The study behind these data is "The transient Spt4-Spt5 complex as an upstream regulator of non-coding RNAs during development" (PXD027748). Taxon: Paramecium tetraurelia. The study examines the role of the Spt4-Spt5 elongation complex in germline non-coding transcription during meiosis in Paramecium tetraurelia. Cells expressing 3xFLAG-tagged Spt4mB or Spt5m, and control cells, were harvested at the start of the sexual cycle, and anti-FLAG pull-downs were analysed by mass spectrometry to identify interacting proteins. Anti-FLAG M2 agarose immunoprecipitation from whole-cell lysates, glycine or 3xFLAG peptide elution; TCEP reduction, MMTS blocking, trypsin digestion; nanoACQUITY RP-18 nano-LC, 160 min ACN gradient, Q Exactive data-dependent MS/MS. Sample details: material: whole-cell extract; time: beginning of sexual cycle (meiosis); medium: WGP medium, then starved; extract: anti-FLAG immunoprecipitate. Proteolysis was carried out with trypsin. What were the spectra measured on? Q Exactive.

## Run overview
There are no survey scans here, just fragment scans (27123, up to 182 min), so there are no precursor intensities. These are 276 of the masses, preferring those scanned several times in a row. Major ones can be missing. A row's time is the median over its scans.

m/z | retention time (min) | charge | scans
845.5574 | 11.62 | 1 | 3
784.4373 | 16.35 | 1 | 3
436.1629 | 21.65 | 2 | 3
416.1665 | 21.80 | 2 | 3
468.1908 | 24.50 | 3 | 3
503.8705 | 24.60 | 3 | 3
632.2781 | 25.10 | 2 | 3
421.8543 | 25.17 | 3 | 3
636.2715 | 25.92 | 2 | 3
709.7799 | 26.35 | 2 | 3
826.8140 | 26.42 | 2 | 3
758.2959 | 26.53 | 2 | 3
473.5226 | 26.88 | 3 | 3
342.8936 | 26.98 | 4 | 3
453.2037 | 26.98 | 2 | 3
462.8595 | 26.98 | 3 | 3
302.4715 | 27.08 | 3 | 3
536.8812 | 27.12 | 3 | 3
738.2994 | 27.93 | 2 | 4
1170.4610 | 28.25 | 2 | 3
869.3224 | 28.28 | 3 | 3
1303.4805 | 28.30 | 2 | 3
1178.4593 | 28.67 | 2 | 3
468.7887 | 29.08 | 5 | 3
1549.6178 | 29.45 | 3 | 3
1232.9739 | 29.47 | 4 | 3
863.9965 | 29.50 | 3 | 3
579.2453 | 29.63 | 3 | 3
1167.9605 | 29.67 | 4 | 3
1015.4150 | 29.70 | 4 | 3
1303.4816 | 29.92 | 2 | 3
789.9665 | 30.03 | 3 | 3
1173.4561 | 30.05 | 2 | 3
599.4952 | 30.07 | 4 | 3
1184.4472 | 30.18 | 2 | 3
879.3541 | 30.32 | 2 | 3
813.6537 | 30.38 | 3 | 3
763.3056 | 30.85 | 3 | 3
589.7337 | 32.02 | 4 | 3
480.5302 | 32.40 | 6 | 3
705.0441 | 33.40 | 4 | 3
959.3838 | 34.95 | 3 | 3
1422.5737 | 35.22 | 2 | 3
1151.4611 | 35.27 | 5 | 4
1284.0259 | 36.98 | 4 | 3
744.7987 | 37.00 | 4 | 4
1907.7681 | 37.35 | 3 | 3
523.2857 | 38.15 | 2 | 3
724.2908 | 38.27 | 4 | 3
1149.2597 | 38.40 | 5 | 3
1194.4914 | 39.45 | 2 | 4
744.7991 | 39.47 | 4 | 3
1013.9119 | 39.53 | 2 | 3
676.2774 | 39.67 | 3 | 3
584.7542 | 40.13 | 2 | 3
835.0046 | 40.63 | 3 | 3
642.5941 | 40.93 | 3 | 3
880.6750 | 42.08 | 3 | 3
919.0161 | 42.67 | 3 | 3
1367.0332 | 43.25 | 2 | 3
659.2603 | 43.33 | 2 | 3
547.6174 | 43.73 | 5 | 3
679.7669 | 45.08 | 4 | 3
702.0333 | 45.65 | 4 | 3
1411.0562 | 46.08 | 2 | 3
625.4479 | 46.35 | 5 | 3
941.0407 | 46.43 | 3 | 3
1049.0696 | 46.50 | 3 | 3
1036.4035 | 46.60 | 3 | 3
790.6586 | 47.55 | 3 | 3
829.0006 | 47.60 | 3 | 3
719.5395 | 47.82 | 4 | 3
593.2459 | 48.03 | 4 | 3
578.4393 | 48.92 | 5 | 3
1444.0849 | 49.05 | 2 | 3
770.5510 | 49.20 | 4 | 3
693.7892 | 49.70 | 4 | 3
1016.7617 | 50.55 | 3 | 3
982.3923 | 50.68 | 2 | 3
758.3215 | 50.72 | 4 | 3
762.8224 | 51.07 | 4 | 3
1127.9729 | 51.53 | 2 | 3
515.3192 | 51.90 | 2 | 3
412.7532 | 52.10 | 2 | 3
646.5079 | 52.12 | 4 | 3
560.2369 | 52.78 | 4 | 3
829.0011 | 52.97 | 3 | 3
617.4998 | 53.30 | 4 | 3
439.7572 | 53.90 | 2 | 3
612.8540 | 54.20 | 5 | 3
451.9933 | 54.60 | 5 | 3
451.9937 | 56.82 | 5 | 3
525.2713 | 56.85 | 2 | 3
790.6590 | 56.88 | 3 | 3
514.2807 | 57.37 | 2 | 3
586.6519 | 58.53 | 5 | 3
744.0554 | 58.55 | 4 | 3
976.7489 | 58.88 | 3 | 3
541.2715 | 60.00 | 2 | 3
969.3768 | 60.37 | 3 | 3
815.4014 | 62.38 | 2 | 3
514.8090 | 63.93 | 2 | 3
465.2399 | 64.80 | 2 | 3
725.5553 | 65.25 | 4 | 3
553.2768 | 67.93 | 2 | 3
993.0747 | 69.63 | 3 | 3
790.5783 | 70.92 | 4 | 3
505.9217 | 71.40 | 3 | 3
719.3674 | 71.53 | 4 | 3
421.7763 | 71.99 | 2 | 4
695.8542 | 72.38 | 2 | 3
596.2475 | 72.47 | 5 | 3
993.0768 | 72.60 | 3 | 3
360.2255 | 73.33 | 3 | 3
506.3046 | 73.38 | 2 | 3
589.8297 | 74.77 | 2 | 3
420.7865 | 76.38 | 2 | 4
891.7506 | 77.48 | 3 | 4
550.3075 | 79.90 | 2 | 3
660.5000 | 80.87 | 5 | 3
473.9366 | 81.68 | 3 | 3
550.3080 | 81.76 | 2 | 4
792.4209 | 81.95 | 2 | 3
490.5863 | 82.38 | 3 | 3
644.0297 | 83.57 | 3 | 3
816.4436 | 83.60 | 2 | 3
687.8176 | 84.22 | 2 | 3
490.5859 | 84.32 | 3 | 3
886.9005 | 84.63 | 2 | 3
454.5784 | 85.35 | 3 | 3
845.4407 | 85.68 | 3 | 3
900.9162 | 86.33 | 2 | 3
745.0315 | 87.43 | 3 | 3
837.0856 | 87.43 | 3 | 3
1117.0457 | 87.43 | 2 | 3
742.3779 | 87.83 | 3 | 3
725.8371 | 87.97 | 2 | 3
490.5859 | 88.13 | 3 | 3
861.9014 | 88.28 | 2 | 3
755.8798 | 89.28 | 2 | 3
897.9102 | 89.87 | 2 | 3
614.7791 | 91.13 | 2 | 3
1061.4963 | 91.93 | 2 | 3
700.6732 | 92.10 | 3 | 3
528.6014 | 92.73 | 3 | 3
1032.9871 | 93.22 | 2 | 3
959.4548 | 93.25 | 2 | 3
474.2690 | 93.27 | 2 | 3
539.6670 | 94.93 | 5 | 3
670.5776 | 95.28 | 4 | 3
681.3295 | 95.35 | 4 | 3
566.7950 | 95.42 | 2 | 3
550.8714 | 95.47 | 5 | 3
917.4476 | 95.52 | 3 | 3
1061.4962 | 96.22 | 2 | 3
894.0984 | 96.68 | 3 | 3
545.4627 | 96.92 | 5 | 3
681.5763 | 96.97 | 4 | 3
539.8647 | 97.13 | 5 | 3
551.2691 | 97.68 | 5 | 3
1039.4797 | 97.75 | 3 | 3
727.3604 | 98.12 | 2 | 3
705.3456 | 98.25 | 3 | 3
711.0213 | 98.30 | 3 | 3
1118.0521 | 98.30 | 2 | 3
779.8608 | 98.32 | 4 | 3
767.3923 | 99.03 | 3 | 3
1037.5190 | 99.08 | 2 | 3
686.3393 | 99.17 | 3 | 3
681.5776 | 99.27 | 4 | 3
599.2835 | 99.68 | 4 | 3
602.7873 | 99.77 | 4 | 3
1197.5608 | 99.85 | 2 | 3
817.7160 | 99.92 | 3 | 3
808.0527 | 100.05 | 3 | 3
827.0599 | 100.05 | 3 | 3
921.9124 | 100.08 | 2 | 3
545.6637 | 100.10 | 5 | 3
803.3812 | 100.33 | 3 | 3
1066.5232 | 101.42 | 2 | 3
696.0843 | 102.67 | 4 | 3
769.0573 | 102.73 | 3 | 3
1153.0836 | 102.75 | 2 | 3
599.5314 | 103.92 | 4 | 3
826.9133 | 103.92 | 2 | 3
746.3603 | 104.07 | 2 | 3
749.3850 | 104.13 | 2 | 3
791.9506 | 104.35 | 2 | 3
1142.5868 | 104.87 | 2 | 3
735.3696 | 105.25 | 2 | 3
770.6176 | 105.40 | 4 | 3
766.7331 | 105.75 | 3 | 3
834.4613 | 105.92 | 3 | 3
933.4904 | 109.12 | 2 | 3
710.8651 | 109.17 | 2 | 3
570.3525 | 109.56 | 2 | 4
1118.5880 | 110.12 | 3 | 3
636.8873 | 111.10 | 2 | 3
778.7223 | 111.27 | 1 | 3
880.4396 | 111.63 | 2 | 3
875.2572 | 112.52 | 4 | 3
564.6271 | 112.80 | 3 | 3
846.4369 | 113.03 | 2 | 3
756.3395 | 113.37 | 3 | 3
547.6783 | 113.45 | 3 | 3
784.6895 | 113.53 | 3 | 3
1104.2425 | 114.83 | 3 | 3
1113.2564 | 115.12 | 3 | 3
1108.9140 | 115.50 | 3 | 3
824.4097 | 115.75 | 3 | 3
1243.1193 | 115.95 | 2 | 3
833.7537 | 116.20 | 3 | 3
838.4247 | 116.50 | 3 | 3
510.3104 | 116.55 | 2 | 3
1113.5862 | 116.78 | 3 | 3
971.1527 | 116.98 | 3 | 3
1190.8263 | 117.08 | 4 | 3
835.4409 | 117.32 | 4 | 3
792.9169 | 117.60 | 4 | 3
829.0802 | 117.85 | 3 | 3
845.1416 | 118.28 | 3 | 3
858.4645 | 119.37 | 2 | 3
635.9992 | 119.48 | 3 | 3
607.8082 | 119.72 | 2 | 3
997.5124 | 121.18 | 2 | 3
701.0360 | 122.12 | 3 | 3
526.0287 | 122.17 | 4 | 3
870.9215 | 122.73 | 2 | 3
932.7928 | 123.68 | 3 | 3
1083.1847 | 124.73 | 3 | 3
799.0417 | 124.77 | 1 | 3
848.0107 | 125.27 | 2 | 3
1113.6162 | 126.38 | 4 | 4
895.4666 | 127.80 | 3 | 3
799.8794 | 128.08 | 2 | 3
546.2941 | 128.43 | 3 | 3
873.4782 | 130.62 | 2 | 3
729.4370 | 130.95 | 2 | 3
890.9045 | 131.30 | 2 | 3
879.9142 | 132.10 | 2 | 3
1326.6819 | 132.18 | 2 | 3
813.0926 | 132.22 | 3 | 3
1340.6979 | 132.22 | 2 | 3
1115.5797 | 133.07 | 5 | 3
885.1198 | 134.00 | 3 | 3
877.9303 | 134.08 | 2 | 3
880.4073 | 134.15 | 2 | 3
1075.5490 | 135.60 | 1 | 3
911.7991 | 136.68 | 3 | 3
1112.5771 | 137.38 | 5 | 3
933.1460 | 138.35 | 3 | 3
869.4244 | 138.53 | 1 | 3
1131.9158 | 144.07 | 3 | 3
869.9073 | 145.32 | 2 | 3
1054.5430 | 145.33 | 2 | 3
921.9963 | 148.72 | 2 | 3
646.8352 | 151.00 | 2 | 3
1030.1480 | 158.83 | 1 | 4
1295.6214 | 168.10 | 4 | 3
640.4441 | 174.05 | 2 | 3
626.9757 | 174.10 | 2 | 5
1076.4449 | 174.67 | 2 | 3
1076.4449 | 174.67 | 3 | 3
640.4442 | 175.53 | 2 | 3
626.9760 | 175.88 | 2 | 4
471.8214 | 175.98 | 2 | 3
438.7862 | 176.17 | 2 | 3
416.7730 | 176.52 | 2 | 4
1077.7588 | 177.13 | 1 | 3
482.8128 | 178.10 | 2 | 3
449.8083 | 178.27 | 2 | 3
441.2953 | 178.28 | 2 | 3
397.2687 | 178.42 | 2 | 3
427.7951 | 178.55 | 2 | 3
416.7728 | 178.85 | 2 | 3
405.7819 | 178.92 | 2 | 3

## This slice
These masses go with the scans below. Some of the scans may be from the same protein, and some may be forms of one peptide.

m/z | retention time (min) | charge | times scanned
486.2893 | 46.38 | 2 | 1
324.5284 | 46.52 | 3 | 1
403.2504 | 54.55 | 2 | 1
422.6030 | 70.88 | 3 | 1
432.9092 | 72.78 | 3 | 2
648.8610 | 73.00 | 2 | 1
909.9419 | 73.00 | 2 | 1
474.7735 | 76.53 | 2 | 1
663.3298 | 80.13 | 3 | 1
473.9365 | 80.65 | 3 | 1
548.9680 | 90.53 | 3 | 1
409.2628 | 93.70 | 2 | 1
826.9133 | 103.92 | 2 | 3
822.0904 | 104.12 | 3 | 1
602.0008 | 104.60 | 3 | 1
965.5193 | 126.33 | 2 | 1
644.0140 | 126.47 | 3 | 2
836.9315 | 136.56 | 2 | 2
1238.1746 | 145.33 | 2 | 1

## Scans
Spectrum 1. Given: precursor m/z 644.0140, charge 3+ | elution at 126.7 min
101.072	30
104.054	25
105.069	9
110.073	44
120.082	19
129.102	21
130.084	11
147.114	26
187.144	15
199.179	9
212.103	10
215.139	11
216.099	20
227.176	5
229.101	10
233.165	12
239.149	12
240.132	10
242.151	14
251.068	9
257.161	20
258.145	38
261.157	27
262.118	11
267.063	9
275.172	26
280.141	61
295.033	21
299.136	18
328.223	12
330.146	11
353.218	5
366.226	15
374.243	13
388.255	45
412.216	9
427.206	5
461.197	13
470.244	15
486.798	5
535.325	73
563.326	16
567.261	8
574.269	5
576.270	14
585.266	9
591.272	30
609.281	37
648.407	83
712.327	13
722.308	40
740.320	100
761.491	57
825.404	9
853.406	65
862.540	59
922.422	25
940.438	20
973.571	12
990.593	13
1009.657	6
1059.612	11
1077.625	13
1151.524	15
ID: AAHPMTMLSQTLLFLQK (very high)
Source protein: Citrate synthase (GSPATT00003286001, A0DZ50)
Matched peaks:
101.072,imm. Q
104.054,imm. M
110.073,imm. H
120.082,imm. F
129.102,y1-18
130.084,y1-17
147.114,y1
187.144,TL-28 internal
199.179,LL-28 internal
215.139,TL internal
216.099,SQ internal
227.176,LL internal
229.101,PM internal
233.165,LF-28 internal
242.151,LQ internal
257.161,y2-18
258.145,y2-17
261.157,LF internal
275.172,y2
280.141,b3
328.223,TLL internal
330.146,PMT internal
374.243,LLF internal
388.255,y3
427.206,b8^2+
486.798,y8-18^2+
535.325,y4
574.269,PMTML internal
576.270,b11-18^2+
591.272,b6-18
609.281,b6
648.407,y5
712.327,a7
722.308,b7-18
740.320,b7
761.491,y6
825.404,a8
853.406,b8
862.540,y7
922.422,b9-18
940.438,b9
973.571,y8-17
990.593,y8
1059.612,y9-18
1077.625,y9
1151.524,b11-18

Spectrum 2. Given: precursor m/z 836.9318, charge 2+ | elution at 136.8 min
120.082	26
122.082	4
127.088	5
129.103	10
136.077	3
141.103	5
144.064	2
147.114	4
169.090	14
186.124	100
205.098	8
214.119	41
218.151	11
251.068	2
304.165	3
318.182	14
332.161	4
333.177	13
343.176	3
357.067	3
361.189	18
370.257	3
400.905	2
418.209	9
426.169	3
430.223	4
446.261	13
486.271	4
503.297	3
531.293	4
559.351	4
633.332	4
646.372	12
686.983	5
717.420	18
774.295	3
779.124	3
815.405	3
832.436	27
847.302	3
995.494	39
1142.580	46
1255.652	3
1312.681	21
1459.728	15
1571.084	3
ID: NVFGLFYDASLLDAK (very high)
Source protein: Citrate synthase (GSPATT00003286001, A0DZ50)
Matched peaks:
120.082,imm. F
129.103,y1-18
136.077,imm. Y
147.114,y1
186.124,a2
205.098,FG internal
214.119,b2
218.151,y2
304.165,VFG internal
318.182,FGL internal
333.177,y3
343.176,b3-18
361.189,b3
418.209,b4
426.169,FYD internal
446.261,y4
503.297,a5
531.293,b5
559.351,y5
646.372,y6
717.420,y7
815.405,y8-17
832.436,y8
995.494,y9
1142.580,y10
1255.652,y11
1312.681,y12
1459.728,y13

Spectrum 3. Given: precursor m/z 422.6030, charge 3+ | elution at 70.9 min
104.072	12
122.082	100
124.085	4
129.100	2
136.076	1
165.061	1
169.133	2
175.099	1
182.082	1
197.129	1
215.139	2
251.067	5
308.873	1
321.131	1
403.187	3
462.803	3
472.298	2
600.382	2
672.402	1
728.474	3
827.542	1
ID: ELVPVKQALLR (high)
Source protein: Citrate synthase (GSPATT00003286001, A0DZ50)
Matched peaks:
215.139,a2
308.873,y8^3+
462.803,y8^2+
600.382,y5
728.474,y6
827.542,y7

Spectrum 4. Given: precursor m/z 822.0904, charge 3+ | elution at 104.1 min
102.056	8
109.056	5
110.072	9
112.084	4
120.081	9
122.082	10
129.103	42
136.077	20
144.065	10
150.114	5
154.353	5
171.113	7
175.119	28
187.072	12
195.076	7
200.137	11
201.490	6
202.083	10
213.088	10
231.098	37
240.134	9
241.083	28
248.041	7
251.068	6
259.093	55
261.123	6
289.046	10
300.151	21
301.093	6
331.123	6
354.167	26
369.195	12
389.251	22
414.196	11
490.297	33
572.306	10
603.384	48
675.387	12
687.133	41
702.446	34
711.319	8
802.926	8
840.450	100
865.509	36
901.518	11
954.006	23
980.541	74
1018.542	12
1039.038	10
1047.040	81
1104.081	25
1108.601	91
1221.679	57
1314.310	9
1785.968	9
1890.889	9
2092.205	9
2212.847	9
ID: EELGENISNEKIQDYVLTTIR (very high)
Source protein: Citrate synthase (GSPATT00003286001, A0DZ50)
Matched peaks:
102.056,a1
136.077,imm. Y
171.113,LG internal
175.119,y1
187.072,GE internal
202.083,SN internal
231.098,a2
241.083,b2-18
259.093,b2
331.123,SNE internal
354.167,b3-18
389.251,y3
414.196,LGEN internal
490.297,y4
603.384,y5
675.387,y11^2+
702.446,y6
840.450,y14^2+
865.509,y7
954.006,y16^2+
980.541,y8
1018.542,y17^2+
1047.040,y18^2+
1108.601,y9
1221.679,y10

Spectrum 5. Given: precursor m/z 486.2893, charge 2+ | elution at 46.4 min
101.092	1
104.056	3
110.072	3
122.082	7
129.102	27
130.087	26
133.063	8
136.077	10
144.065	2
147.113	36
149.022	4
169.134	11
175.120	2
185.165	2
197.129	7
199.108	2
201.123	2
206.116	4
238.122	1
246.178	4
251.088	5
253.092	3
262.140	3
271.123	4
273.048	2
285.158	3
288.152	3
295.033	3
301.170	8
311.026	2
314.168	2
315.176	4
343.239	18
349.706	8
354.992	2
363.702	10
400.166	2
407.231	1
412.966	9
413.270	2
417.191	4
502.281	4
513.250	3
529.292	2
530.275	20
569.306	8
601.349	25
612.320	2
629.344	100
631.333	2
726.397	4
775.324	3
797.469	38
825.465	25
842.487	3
ID: MRELVPVK (very high)
Source protein: Citrate synthase (GSPATT00003286001, A0DZ50)
Matched peaks:
129.102,y1-18
130.087,y1-17
147.113,y1
169.134,VP-28 internal
197.129,VP internal
246.178,y2
271.123,b2-17
288.152,b2
315.176,b5^2+
363.702,b6^2+
400.166,b3-17
417.191,b3
502.281,a4
513.250,b4-17
530.275,b4
601.349,a5
612.320,b5-17
629.344,b5
726.397,b6
797.469,a7
825.465,b7

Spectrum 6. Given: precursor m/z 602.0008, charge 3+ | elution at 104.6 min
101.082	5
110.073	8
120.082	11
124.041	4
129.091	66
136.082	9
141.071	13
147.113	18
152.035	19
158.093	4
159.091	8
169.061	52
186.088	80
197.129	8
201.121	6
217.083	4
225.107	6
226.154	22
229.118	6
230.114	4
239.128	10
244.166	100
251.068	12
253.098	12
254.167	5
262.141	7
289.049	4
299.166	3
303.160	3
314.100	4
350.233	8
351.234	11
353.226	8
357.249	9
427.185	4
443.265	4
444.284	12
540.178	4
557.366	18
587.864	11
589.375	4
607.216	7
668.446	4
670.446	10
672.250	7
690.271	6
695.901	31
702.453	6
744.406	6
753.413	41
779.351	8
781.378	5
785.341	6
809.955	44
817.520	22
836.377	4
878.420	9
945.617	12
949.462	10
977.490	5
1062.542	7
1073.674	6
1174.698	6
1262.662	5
ID: GQLDSETQKFILSLPK (very high)
Source protein: Citrate synthase (GSPATT00003286001, A0DZ50)
Matched peaks:
120.082,imm. F
147.113,y1
158.093,a2
169.061,b2-17
186.088,b2
217.083,SE internal
226.154,y2-18
229.118,LD internal
230.114,TQ internal
244.166,y2
357.249,y3
444.284,y4
557.366,y5
587.864,y10^2+
670.446,y6
695.901,y12^2+
744.406,y13-18^2+
753.413,y13^2+
809.955,y14^2+
817.520,y7
945.617,y8
1073.674,y9

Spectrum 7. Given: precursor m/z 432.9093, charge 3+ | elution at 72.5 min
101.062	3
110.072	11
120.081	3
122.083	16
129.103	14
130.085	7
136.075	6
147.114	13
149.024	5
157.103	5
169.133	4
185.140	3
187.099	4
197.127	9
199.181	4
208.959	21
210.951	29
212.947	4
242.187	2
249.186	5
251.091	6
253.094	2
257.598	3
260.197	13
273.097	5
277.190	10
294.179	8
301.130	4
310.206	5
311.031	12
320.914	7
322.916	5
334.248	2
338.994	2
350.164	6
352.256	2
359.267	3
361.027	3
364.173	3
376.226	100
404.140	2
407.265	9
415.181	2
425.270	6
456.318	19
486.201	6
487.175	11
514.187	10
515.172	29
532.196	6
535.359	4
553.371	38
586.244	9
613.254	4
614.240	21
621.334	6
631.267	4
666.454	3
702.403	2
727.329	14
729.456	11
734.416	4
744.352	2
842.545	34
ID: QCYHVIPPVLK (very high)
Source protein: Citrate synthase (GSPATT00003286001, A0DZ50)
Matched peaks:
110.072,imm. H
129.103,y1-18
130.085,y1-17
136.075,imm. Y
147.114,y1
242.187,y2-18
257.598,b4-18^2+
260.197,y2
277.190,y5^2+
294.179,PPV internal
359.267,y3
404.140,CYH internal
407.265,VIPP internal
456.318,y4
514.187,b4-18
515.172,b4-17
532.196,b4
553.371,y5
613.254,b5-18
614.240,b5-17
631.267,b5
666.454,y6
727.329,b6-17
744.352,b6

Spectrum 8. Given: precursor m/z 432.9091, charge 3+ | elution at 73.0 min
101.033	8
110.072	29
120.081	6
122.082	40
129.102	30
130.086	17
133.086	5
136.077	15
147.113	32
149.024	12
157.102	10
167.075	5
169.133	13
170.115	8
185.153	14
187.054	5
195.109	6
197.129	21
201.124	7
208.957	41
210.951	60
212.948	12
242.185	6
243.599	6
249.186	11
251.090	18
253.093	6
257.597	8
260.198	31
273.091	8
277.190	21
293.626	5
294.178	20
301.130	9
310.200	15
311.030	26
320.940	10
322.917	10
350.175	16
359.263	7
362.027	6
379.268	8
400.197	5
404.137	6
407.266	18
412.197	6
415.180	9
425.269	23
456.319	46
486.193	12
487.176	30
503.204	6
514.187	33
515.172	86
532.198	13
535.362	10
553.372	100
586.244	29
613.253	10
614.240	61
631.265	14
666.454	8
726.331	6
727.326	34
Same precursor as scan 7. The peaks in common include scan 7's b5, y1, y2, y3, y4, y5, y5^2+ and y6.
ID: QCYHVIPPVLK (very high)
Source protein: Citrate synthase (GSPATT00003286001, A0DZ50)
Matched peaks:
110.072,imm. H
129.102,y1-18
130.086,y1-17
136.077,imm. Y
147.113,y1
169.133,PV-28 internal
197.129,PV internal
242.185,y2-18
257.597,b4-18^2+
260.198,y2
277.190,y5^2+
301.130,YH internal
359.263,y3
400.197,YHV internal
404.137,CYH internal
407.266,VIPP internal
412.197,b7-18^2+
456.319,y4
503.204,CYHV internal
514.187,b4-18
515.172,b4-17
532.198,b4
553.372,y5
613.253,b5-18
614.240,b5-17
631.265,b5
666.454,y6
727.326,b6-17

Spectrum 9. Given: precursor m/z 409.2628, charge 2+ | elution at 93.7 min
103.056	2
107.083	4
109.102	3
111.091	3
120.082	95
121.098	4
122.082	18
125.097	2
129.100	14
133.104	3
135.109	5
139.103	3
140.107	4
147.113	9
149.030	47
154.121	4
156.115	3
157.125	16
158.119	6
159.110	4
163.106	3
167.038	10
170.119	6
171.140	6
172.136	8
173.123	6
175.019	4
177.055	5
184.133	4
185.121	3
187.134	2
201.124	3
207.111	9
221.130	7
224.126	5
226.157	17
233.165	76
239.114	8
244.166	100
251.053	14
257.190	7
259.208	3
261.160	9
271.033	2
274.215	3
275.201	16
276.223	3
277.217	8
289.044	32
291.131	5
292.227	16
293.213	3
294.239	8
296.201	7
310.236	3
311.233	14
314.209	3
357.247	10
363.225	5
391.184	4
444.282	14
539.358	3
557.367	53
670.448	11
Against scan 6, this peptide measures about 986.47 Da lighter. Shared peaks include that scan's y1, y2, y3, y4, y5 and y6.
ID: FILSLPK (very high)
Source protein: Citrate synthase (GSPATT00003286001, A0DZ50)
Matched peaks:
120.082,imm. F
147.113,y1
201.124,LS internal
226.157,y2-18
233.165,a2
244.166,y2
261.160,b2
314.209,ILS internal
357.247,y3
444.282,y4
539.358,y5-18
557.367,y5
670.448,y6

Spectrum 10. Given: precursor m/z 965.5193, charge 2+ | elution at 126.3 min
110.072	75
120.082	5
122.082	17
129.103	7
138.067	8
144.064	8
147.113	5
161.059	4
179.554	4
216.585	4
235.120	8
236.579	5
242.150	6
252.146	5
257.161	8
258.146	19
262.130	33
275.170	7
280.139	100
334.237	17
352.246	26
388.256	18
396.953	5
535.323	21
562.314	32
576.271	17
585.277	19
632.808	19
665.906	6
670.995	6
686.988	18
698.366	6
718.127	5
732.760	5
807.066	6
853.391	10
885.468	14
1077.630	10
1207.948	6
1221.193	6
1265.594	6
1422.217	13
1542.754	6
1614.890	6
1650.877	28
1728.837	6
The same neutral mass as scan 1, at another charge and at about the same time. The peaks in common include scan 1's b3, b8, y1, y2, y3, y4 and y9.
ID: AAHPMTMLSQTLLFLQK (high)
Source protein: Citrate synthase (GSPATT00003286001, A0DZ50)
Matched peaks:
110.072,imm. H
120.082,imm. F
129.103,y1-18
147.113,y1
235.120,HP internal
242.150,LQ internal
252.146,a3
257.161,y2-18
258.146,y2-17
262.130,b3-18
275.170,y2
280.139,b3
388.256,y3
535.323,y4
576.271,b11-18^2+
585.277,b11^2+
632.808,b12-18^2+
698.366,b13^2+
853.391,b8
885.468,y15-18^2+
1077.630,y9
1265.594,b12-17
1542.754,b14
1650.877,y14

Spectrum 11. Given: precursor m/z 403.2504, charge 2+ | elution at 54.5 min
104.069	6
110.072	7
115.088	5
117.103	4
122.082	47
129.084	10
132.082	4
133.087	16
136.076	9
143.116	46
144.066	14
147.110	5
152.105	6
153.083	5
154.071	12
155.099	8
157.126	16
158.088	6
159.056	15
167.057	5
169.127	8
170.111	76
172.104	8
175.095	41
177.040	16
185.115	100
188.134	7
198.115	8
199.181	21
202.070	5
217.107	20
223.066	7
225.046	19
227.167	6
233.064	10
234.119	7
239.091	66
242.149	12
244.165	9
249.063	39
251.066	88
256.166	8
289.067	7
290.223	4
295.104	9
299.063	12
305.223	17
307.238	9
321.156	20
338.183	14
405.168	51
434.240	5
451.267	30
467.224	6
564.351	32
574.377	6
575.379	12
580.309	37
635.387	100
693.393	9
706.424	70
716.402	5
ID: VAALIYR (very high)
Source protein: Citrate synthase (GSPATT00003286001, A0DZ50)
Matched peaks:
136.076,imm. Y
143.116,a2
242.149,b3
256.166,AAL internal
321.156,y2-17
338.183,y2
434.240,y3-17
451.267,y3
564.351,y4
635.387,y5
706.424,y6

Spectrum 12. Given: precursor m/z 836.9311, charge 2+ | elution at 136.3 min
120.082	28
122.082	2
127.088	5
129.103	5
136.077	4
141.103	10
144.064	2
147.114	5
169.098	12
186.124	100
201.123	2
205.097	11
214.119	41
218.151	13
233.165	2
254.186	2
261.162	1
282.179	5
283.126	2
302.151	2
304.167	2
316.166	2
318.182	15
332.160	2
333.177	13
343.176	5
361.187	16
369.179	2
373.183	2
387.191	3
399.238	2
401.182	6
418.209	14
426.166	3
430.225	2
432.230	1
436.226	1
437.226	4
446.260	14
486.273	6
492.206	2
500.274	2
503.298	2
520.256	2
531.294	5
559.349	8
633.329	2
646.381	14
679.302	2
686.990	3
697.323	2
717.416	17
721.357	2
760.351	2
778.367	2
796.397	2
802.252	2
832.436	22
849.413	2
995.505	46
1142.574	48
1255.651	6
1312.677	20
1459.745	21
Same precursor as scan 2. Recurring here: scan 2's y6, y7, y8, y9, y10, y11, y12 and y13.
ID: NVFGLFYDASLLDAK (very high)
Source protein: Citrate synthase (GSPATT00003286001, A0DZ50)
Matched peaks:
120.082,imm. F
129.103,y1-18
136.077,imm. Y
147.114,y1
186.124,a2
201.123,y2-17
205.097,FG internal
214.119,b2
218.151,y2
233.165,LF-28 internal
261.162,LF internal
304.167,VFG internal
318.182,FGL internal
333.177,y3
343.176,b3-18
361.187,b3
401.182,b4-17
418.209,b4
426.166,FYD internal
446.260,y4
503.298,a5
531.294,b5
559.349,y5
646.381,y6
717.416,y7
832.436,y8
995.505,y9
1142.574,y10
1255.651,y11
1312.677,y12
1459.745,y13

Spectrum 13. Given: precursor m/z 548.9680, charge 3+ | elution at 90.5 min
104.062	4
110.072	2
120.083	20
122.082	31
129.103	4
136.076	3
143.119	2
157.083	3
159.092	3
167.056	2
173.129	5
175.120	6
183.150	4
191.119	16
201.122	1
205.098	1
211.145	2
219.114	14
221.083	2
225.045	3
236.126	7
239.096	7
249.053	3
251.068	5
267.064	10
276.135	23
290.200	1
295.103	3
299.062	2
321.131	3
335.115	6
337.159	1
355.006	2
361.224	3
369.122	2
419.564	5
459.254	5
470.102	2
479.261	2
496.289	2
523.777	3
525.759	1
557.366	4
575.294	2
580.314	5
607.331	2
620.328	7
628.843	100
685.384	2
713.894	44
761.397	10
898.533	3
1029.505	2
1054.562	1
ID: AFGLPIERPGSITMR (very high)
Source protein: Citrate synthase (GSPATT00003286001, A0DZ50)
Matched peaks:
120.083,imm. F
173.129,SI-28 internal
175.120,y1
183.150,LP-28 internal
191.119,a2
201.122,SI internal
205.098,FG internal
211.145,LP internal
219.114,b2
276.135,b3
459.254,y8^2+
496.289,PIER internal
523.777,y9^2+
580.314,y10^2+
607.331,y5
620.328,y11-17^2+
628.843,y11^2+
685.384,y12^2+
713.894,y13^2+
761.397,y7
1029.505,y9-17

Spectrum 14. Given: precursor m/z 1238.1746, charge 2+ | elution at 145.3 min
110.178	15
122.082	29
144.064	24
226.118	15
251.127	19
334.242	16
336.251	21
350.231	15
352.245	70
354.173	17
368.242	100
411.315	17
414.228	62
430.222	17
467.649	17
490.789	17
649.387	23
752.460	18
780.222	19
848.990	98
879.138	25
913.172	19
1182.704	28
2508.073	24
ID: unknown

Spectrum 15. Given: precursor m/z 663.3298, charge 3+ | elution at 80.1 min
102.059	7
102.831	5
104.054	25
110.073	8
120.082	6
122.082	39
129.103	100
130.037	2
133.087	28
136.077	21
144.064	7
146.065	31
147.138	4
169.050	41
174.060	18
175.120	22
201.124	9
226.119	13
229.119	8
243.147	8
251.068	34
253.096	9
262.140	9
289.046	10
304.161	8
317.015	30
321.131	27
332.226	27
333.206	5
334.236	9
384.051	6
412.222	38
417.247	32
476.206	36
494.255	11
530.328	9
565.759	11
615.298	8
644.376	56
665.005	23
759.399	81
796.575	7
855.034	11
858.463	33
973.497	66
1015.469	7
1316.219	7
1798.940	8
ID: [+42.0106]-MNKDGKGEIDVDNIIER (very high)
Source protein: Serine/threonine-protein phosphatase (GSPATT00034702001, A0C357)
Matched peaks:
104.054,imm. M
146.065,a1
174.060,b1
175.120,y1
243.147,GKG internal
304.161,y2
417.247,y3
530.328,y4
565.759,b10^2+
615.298,b11^2+
644.376,y5
759.399,y6
858.463,y7
973.497,y8
1015.469,b9

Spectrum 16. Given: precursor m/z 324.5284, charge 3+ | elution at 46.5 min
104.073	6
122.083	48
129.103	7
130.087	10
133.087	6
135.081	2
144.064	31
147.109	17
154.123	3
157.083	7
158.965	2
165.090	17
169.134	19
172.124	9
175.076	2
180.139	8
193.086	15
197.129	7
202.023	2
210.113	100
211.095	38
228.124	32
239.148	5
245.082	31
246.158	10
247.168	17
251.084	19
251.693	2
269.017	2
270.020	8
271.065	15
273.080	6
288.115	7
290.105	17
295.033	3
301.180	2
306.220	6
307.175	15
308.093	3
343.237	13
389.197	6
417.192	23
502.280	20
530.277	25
ID: MRELVPVK (moderate)
Source protein: Citrate synthase (GSPATT00003286001, A0DZ50), if the peptide is right
Matched peaks:
129.103,y1-18
130.087,y1-17
172.124,y3^2+
343.237,y3
389.197,a3
417.192,b3
502.280,a4
530.277,b4

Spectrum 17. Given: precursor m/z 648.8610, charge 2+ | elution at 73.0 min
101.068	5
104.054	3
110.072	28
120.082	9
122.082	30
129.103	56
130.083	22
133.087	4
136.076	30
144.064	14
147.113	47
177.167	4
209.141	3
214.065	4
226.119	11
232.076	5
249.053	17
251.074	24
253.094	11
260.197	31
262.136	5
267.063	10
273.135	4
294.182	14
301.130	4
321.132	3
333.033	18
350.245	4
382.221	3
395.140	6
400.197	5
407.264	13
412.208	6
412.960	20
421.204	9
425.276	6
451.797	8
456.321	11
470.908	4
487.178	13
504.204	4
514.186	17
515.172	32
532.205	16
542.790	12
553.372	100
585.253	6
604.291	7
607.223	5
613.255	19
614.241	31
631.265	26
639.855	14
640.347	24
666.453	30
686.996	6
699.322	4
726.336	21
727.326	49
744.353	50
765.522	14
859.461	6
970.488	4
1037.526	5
Same neutral mass as scan 7, at another charge and at about the same time. Shared peaks include that scan's b4, b5, b6, y1, y2, y4, y5 and y6.
ID: QCYHVIPPVLK (very high)
Source protein: Citrate synthase (GSPATT00003286001, A0DZ50)
Matched peaks:
110.072,imm. H
129.103,y1-18
136.076,imm. Y
147.113,y1
214.065,b2-18
232.076,b2
260.197,y2
273.135,YH-28 internal
294.182,PPV internal
301.130,YH internal
395.140,b3
400.197,YHV internal
407.264,VIPP internal
421.204,b7^2+
451.797,y8^2+
456.321,y4
504.204,a4
514.186,b4-18
515.172,b4-17
532.205,b4
553.372,y5
613.255,b5-18
614.241,b5-17
631.265,b5
639.855,precursor-18^2+
640.347,precursor-17^2+
666.453,y6
726.336,b6-18
727.326,b6-17
744.353,b6
765.522,y7
1037.526,b9

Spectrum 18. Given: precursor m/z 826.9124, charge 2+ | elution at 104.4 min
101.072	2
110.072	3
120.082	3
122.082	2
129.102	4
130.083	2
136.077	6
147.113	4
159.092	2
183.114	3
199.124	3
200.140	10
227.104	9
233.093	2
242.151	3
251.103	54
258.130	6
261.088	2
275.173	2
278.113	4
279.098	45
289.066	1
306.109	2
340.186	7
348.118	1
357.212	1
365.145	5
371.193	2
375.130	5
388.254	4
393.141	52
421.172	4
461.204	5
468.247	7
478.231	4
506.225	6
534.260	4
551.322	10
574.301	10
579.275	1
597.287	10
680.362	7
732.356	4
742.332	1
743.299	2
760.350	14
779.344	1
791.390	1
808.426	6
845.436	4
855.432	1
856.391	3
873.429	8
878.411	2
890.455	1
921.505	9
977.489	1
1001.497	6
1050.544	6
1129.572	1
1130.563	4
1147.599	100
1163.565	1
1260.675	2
ID: DYNIPELQEYLQK (low); DYNIPEIQEYLQK (low)
The sequence fits with Ile and with Leu.
Source protein: Citrate synthase (GSPATT00003286001, A0DZ50)
Matched peaks (first sequence):
101.072,imm. Q
129.102,y1-18
136.077,imm. Y
147.113,y1
227.104,PE internal
242.151,LQ internal
251.103,a2
261.088,b2-18
275.173,y2
278.113,YN internal
279.098,b2
340.186,IPE internal
365.145,a3
371.193,ELQ internal
375.130,b3-18
388.254,y3
393.141,b3
421.172,QEY internal
468.247,PELQ internal
478.231,a4
506.225,b4
534.260,LQEY internal
551.322,y4
574.301,y9^2+
597.287,PELQE internal
680.362,y5
760.350,PELQEY internal
791.390,y6-17
808.426,y6
921.505,y7
1050.544,y8
1129.572,y9-18
1130.563,y9-17
1147.599,y9
1260.675,y10

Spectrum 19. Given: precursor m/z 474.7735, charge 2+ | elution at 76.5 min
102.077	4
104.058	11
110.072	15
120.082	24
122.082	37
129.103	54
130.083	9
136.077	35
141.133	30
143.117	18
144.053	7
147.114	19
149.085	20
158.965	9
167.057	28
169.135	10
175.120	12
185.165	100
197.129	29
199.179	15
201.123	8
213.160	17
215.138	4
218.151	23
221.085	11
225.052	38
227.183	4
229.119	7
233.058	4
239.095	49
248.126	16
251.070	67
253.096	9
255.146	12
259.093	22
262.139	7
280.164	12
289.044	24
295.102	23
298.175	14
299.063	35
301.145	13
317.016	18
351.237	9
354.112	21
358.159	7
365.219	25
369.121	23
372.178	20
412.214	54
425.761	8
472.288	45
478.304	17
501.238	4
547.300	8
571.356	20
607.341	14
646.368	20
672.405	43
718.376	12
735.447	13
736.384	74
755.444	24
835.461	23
ID: LVEELFAK (very high)
Source protein: Dynein regulatory complex protein 1/2 N-terminal domain-containing protein (GSPATT00032417001, A0BUG8)
Matched peaks:
120.082,imm. F
129.103,y1-18
147.114,y1
185.165,a2
201.123,y2-17
213.160,b2
218.151,y2
358.159,VEE internal
365.219,y3
372.178,EEL internal
478.304,y4
607.341,y5
718.376,y6-18
736.384,y6
835.461,y7

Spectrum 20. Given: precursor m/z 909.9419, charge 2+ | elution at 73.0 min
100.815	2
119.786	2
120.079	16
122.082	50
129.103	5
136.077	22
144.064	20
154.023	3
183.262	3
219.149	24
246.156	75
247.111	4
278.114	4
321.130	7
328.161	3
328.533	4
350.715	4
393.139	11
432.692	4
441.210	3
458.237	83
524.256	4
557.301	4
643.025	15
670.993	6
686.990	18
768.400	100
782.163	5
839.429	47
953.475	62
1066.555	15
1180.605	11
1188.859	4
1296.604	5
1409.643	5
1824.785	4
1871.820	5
ID: VFYNDNLNAPNVPDAR (very high)
Source protein: Dynein regulatory complex protein 1/2 N-terminal domain-containing protein (GSPATT00032417001, A0BUG8)
Matched peaks:
120.079,imm. F
136.077,imm. Y
219.149,a2
246.156,y2
278.114,YN internal
393.139,YND internal
441.210,y4-17
458.237,y4
524.256,b4
557.301,y5
768.400,y7
839.429,y8
953.475,y9
1066.555,y10
1180.605,y11

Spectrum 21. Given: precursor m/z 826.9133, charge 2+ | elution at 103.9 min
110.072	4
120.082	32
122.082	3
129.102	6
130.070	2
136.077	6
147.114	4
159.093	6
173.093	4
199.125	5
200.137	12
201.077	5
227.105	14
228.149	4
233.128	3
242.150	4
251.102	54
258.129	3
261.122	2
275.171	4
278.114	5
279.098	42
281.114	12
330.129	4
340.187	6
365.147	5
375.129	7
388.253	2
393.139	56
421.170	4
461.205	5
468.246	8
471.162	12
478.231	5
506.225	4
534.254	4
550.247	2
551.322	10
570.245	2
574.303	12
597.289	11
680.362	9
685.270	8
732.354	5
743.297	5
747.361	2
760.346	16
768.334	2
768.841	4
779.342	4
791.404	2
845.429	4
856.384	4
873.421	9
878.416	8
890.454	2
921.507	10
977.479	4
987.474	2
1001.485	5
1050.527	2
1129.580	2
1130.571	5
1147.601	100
ID: DYNIPELQEYLQK (low); DYNIPEIQEYLQK (low)
The sequence fits with Ile and with Leu.
Source protein: Citrate synthase (GSPATT00003286001, A0DZ50)
Matched peaks (first sequence):
129.102,y1-18
136.077,imm. Y
147.114,y1
227.105,PE internal
242.150,LQ internal
251.102,a2
275.171,y2
278.114,YN internal
279.098,b2
340.187,IPE internal
365.147,a3
375.129,b3-18
388.253,y3
393.139,b3
421.170,QEY internal
468.246,PELQ internal
478.231,a4
506.225,b4
534.254,LQEY internal
551.322,y4
574.303,y9^2+
597.289,PELQE internal
680.362,y5
791.404,y6-17
921.507,y7
1129.580,y9-18
1130.571,y9-17
1147.601,y9

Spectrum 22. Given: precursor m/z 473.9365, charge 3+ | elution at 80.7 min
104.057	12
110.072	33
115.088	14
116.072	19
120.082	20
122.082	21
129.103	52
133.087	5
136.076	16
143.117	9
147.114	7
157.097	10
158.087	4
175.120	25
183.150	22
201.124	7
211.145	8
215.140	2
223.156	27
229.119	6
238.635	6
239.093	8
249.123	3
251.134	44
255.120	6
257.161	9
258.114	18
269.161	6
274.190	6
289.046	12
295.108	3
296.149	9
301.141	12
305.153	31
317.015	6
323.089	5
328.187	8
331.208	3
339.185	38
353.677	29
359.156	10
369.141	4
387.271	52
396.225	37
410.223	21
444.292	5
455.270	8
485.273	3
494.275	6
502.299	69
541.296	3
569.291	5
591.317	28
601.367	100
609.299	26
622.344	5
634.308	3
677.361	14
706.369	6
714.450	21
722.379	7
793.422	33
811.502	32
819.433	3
ID: HIKDDPLVDLVR (very high)
Source protein: Citrate synthase (GSPATT00003286001, A0DZ50)
Matched peaks:
110.072,imm. H
175.120,y1
183.150,PL-28 internal
201.124,DL-28 internal
211.145,PL internal
223.156,a2
229.119,DL internal
238.635,b4-18^2+
257.161,y2-17
274.190,y2
296.149,b5-18^2+
305.153,b5^2+
328.187,LVD internal
353.677,b6^2+
359.156,KDD internal
387.271,y3
410.223,b7^2+
485.273,y4-17
494.275,b4
502.299,y4
601.367,y5
609.299,b5
714.450,y6
811.502,y7
819.433,b7

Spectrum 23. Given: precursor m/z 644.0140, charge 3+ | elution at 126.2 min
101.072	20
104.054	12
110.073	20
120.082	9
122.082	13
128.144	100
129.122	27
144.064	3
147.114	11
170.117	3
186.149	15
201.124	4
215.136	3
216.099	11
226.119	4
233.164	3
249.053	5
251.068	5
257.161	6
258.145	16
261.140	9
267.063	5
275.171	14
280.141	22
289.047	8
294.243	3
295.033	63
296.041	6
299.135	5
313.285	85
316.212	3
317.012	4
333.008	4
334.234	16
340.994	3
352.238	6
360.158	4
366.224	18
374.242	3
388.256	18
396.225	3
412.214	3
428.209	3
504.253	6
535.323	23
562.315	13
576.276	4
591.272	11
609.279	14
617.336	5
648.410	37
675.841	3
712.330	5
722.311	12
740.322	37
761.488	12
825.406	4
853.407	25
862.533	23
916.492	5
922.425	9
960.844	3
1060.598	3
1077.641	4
The same precursor as scan 1. The peaks in common include that scan's y1, y2, y3, y4, y5, y6, y7 and y9.
ID: AAHPMTMLSQTLLFLQK (very high)
Source protein: Citrate synthase (GSPATT00003286001, A0DZ50)
Matched peaks:
101.072,imm. Q
104.054,imm. M
110.073,imm. H
120.082,imm. F
147.114,y1
257.161,y2-18
258.145,y2-17
275.171,y2
280.141,b3
374.242,LLF internal
388.256,y3
535.323,y4
576.276,b11-18^2+
591.272,b6-18
609.279,b6
648.410,y5
712.330,a7
722.311,b7-18
740.322,b7
761.488,y6
825.406,a8
853.407,b8
862.533,y7
922.425,b9-18
1060.598,y9-17
1077.641,y9

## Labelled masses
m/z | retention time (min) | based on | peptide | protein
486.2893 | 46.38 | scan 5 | MRELVPVK | Citrate synthase (A0DZ50)
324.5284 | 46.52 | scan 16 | MRELVPVK (uncertain) | Citrate synthase (A0DZ50), if the peptide is right
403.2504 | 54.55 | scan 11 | VAALIYR | Citrate synthase (A0DZ50)
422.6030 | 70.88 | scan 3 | ELVPVKQALLR | Citrate synthase (A0DZ50)
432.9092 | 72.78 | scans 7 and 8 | QCYHVIPPVLK | Citrate synthase (A0DZ50)
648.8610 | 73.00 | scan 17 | QCYHVIPPVLK | Citrate synthase (A0DZ50)
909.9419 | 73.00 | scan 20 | VFYNDNLNAPNVPDAR | Dynein regulatory complex protein 1/2 N-terminal domain-containing protein (A0BUG8)
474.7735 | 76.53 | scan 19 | LVEELFAK | Dynein regulatory complex protein 1/2 N-terminal domain-containing protein (A0BUG8)
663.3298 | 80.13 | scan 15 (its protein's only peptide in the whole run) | [+42.0106]-MNKDGKGEIDVDNIIER | Serine/threonine-protein phosphatase (A0C357) (rests on one peptide)
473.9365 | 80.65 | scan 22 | HIKDDPLVDLVR | Citrate synthase (A0DZ50)
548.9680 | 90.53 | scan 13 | AFGLPIERPGSITMR | Citrate synthase (A0DZ50)
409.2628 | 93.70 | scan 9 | FILSLPK | Citrate synthase (A0DZ50)
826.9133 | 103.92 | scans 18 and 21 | DYNIPELQEYLQK (I or L uncertain) | Citrate synthase (A0DZ50)
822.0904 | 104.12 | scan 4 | EELGENISNEKIQDYVLTTIR | Citrate synthase (A0DZ50)
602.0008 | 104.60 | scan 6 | GQLDSETQKFILSLPK | Citrate synthase (A0DZ50)
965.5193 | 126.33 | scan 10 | AAHPMTMLSQTLLFLQK | Citrate synthase (A0DZ50)
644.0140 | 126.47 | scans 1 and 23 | AAHPMTMLSQTLLFLQK | Citrate synthase (A0DZ50)
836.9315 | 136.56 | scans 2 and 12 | NVFGLFYDASLLDAK | Citrate synthase (A0DZ50)
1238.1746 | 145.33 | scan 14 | unknown | -

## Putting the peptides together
- Scans 1, 2, 3, 4, 5, 6, 7, 8, 9, 10, 11, 12, 13, 17, 18, 21, 22 and 23: 12 peptides of Citrate synthase (GSPATT00003286001, A0DZ50). These scans cover residues 28-40, 65-79, 86-98, 136-168, 204-210, 308-328, 358-380 and 432-446 of its 459 residues. Scan 16 may belong here too.
- Scans 19 and 20: 2 peptides of Dynein regulatory complex protein 1/2 N-terminal domain-containing protein (GSPATT00032417001, A0BUG8). These scans cover residues 383-390 and 414-429 of its 548 residues.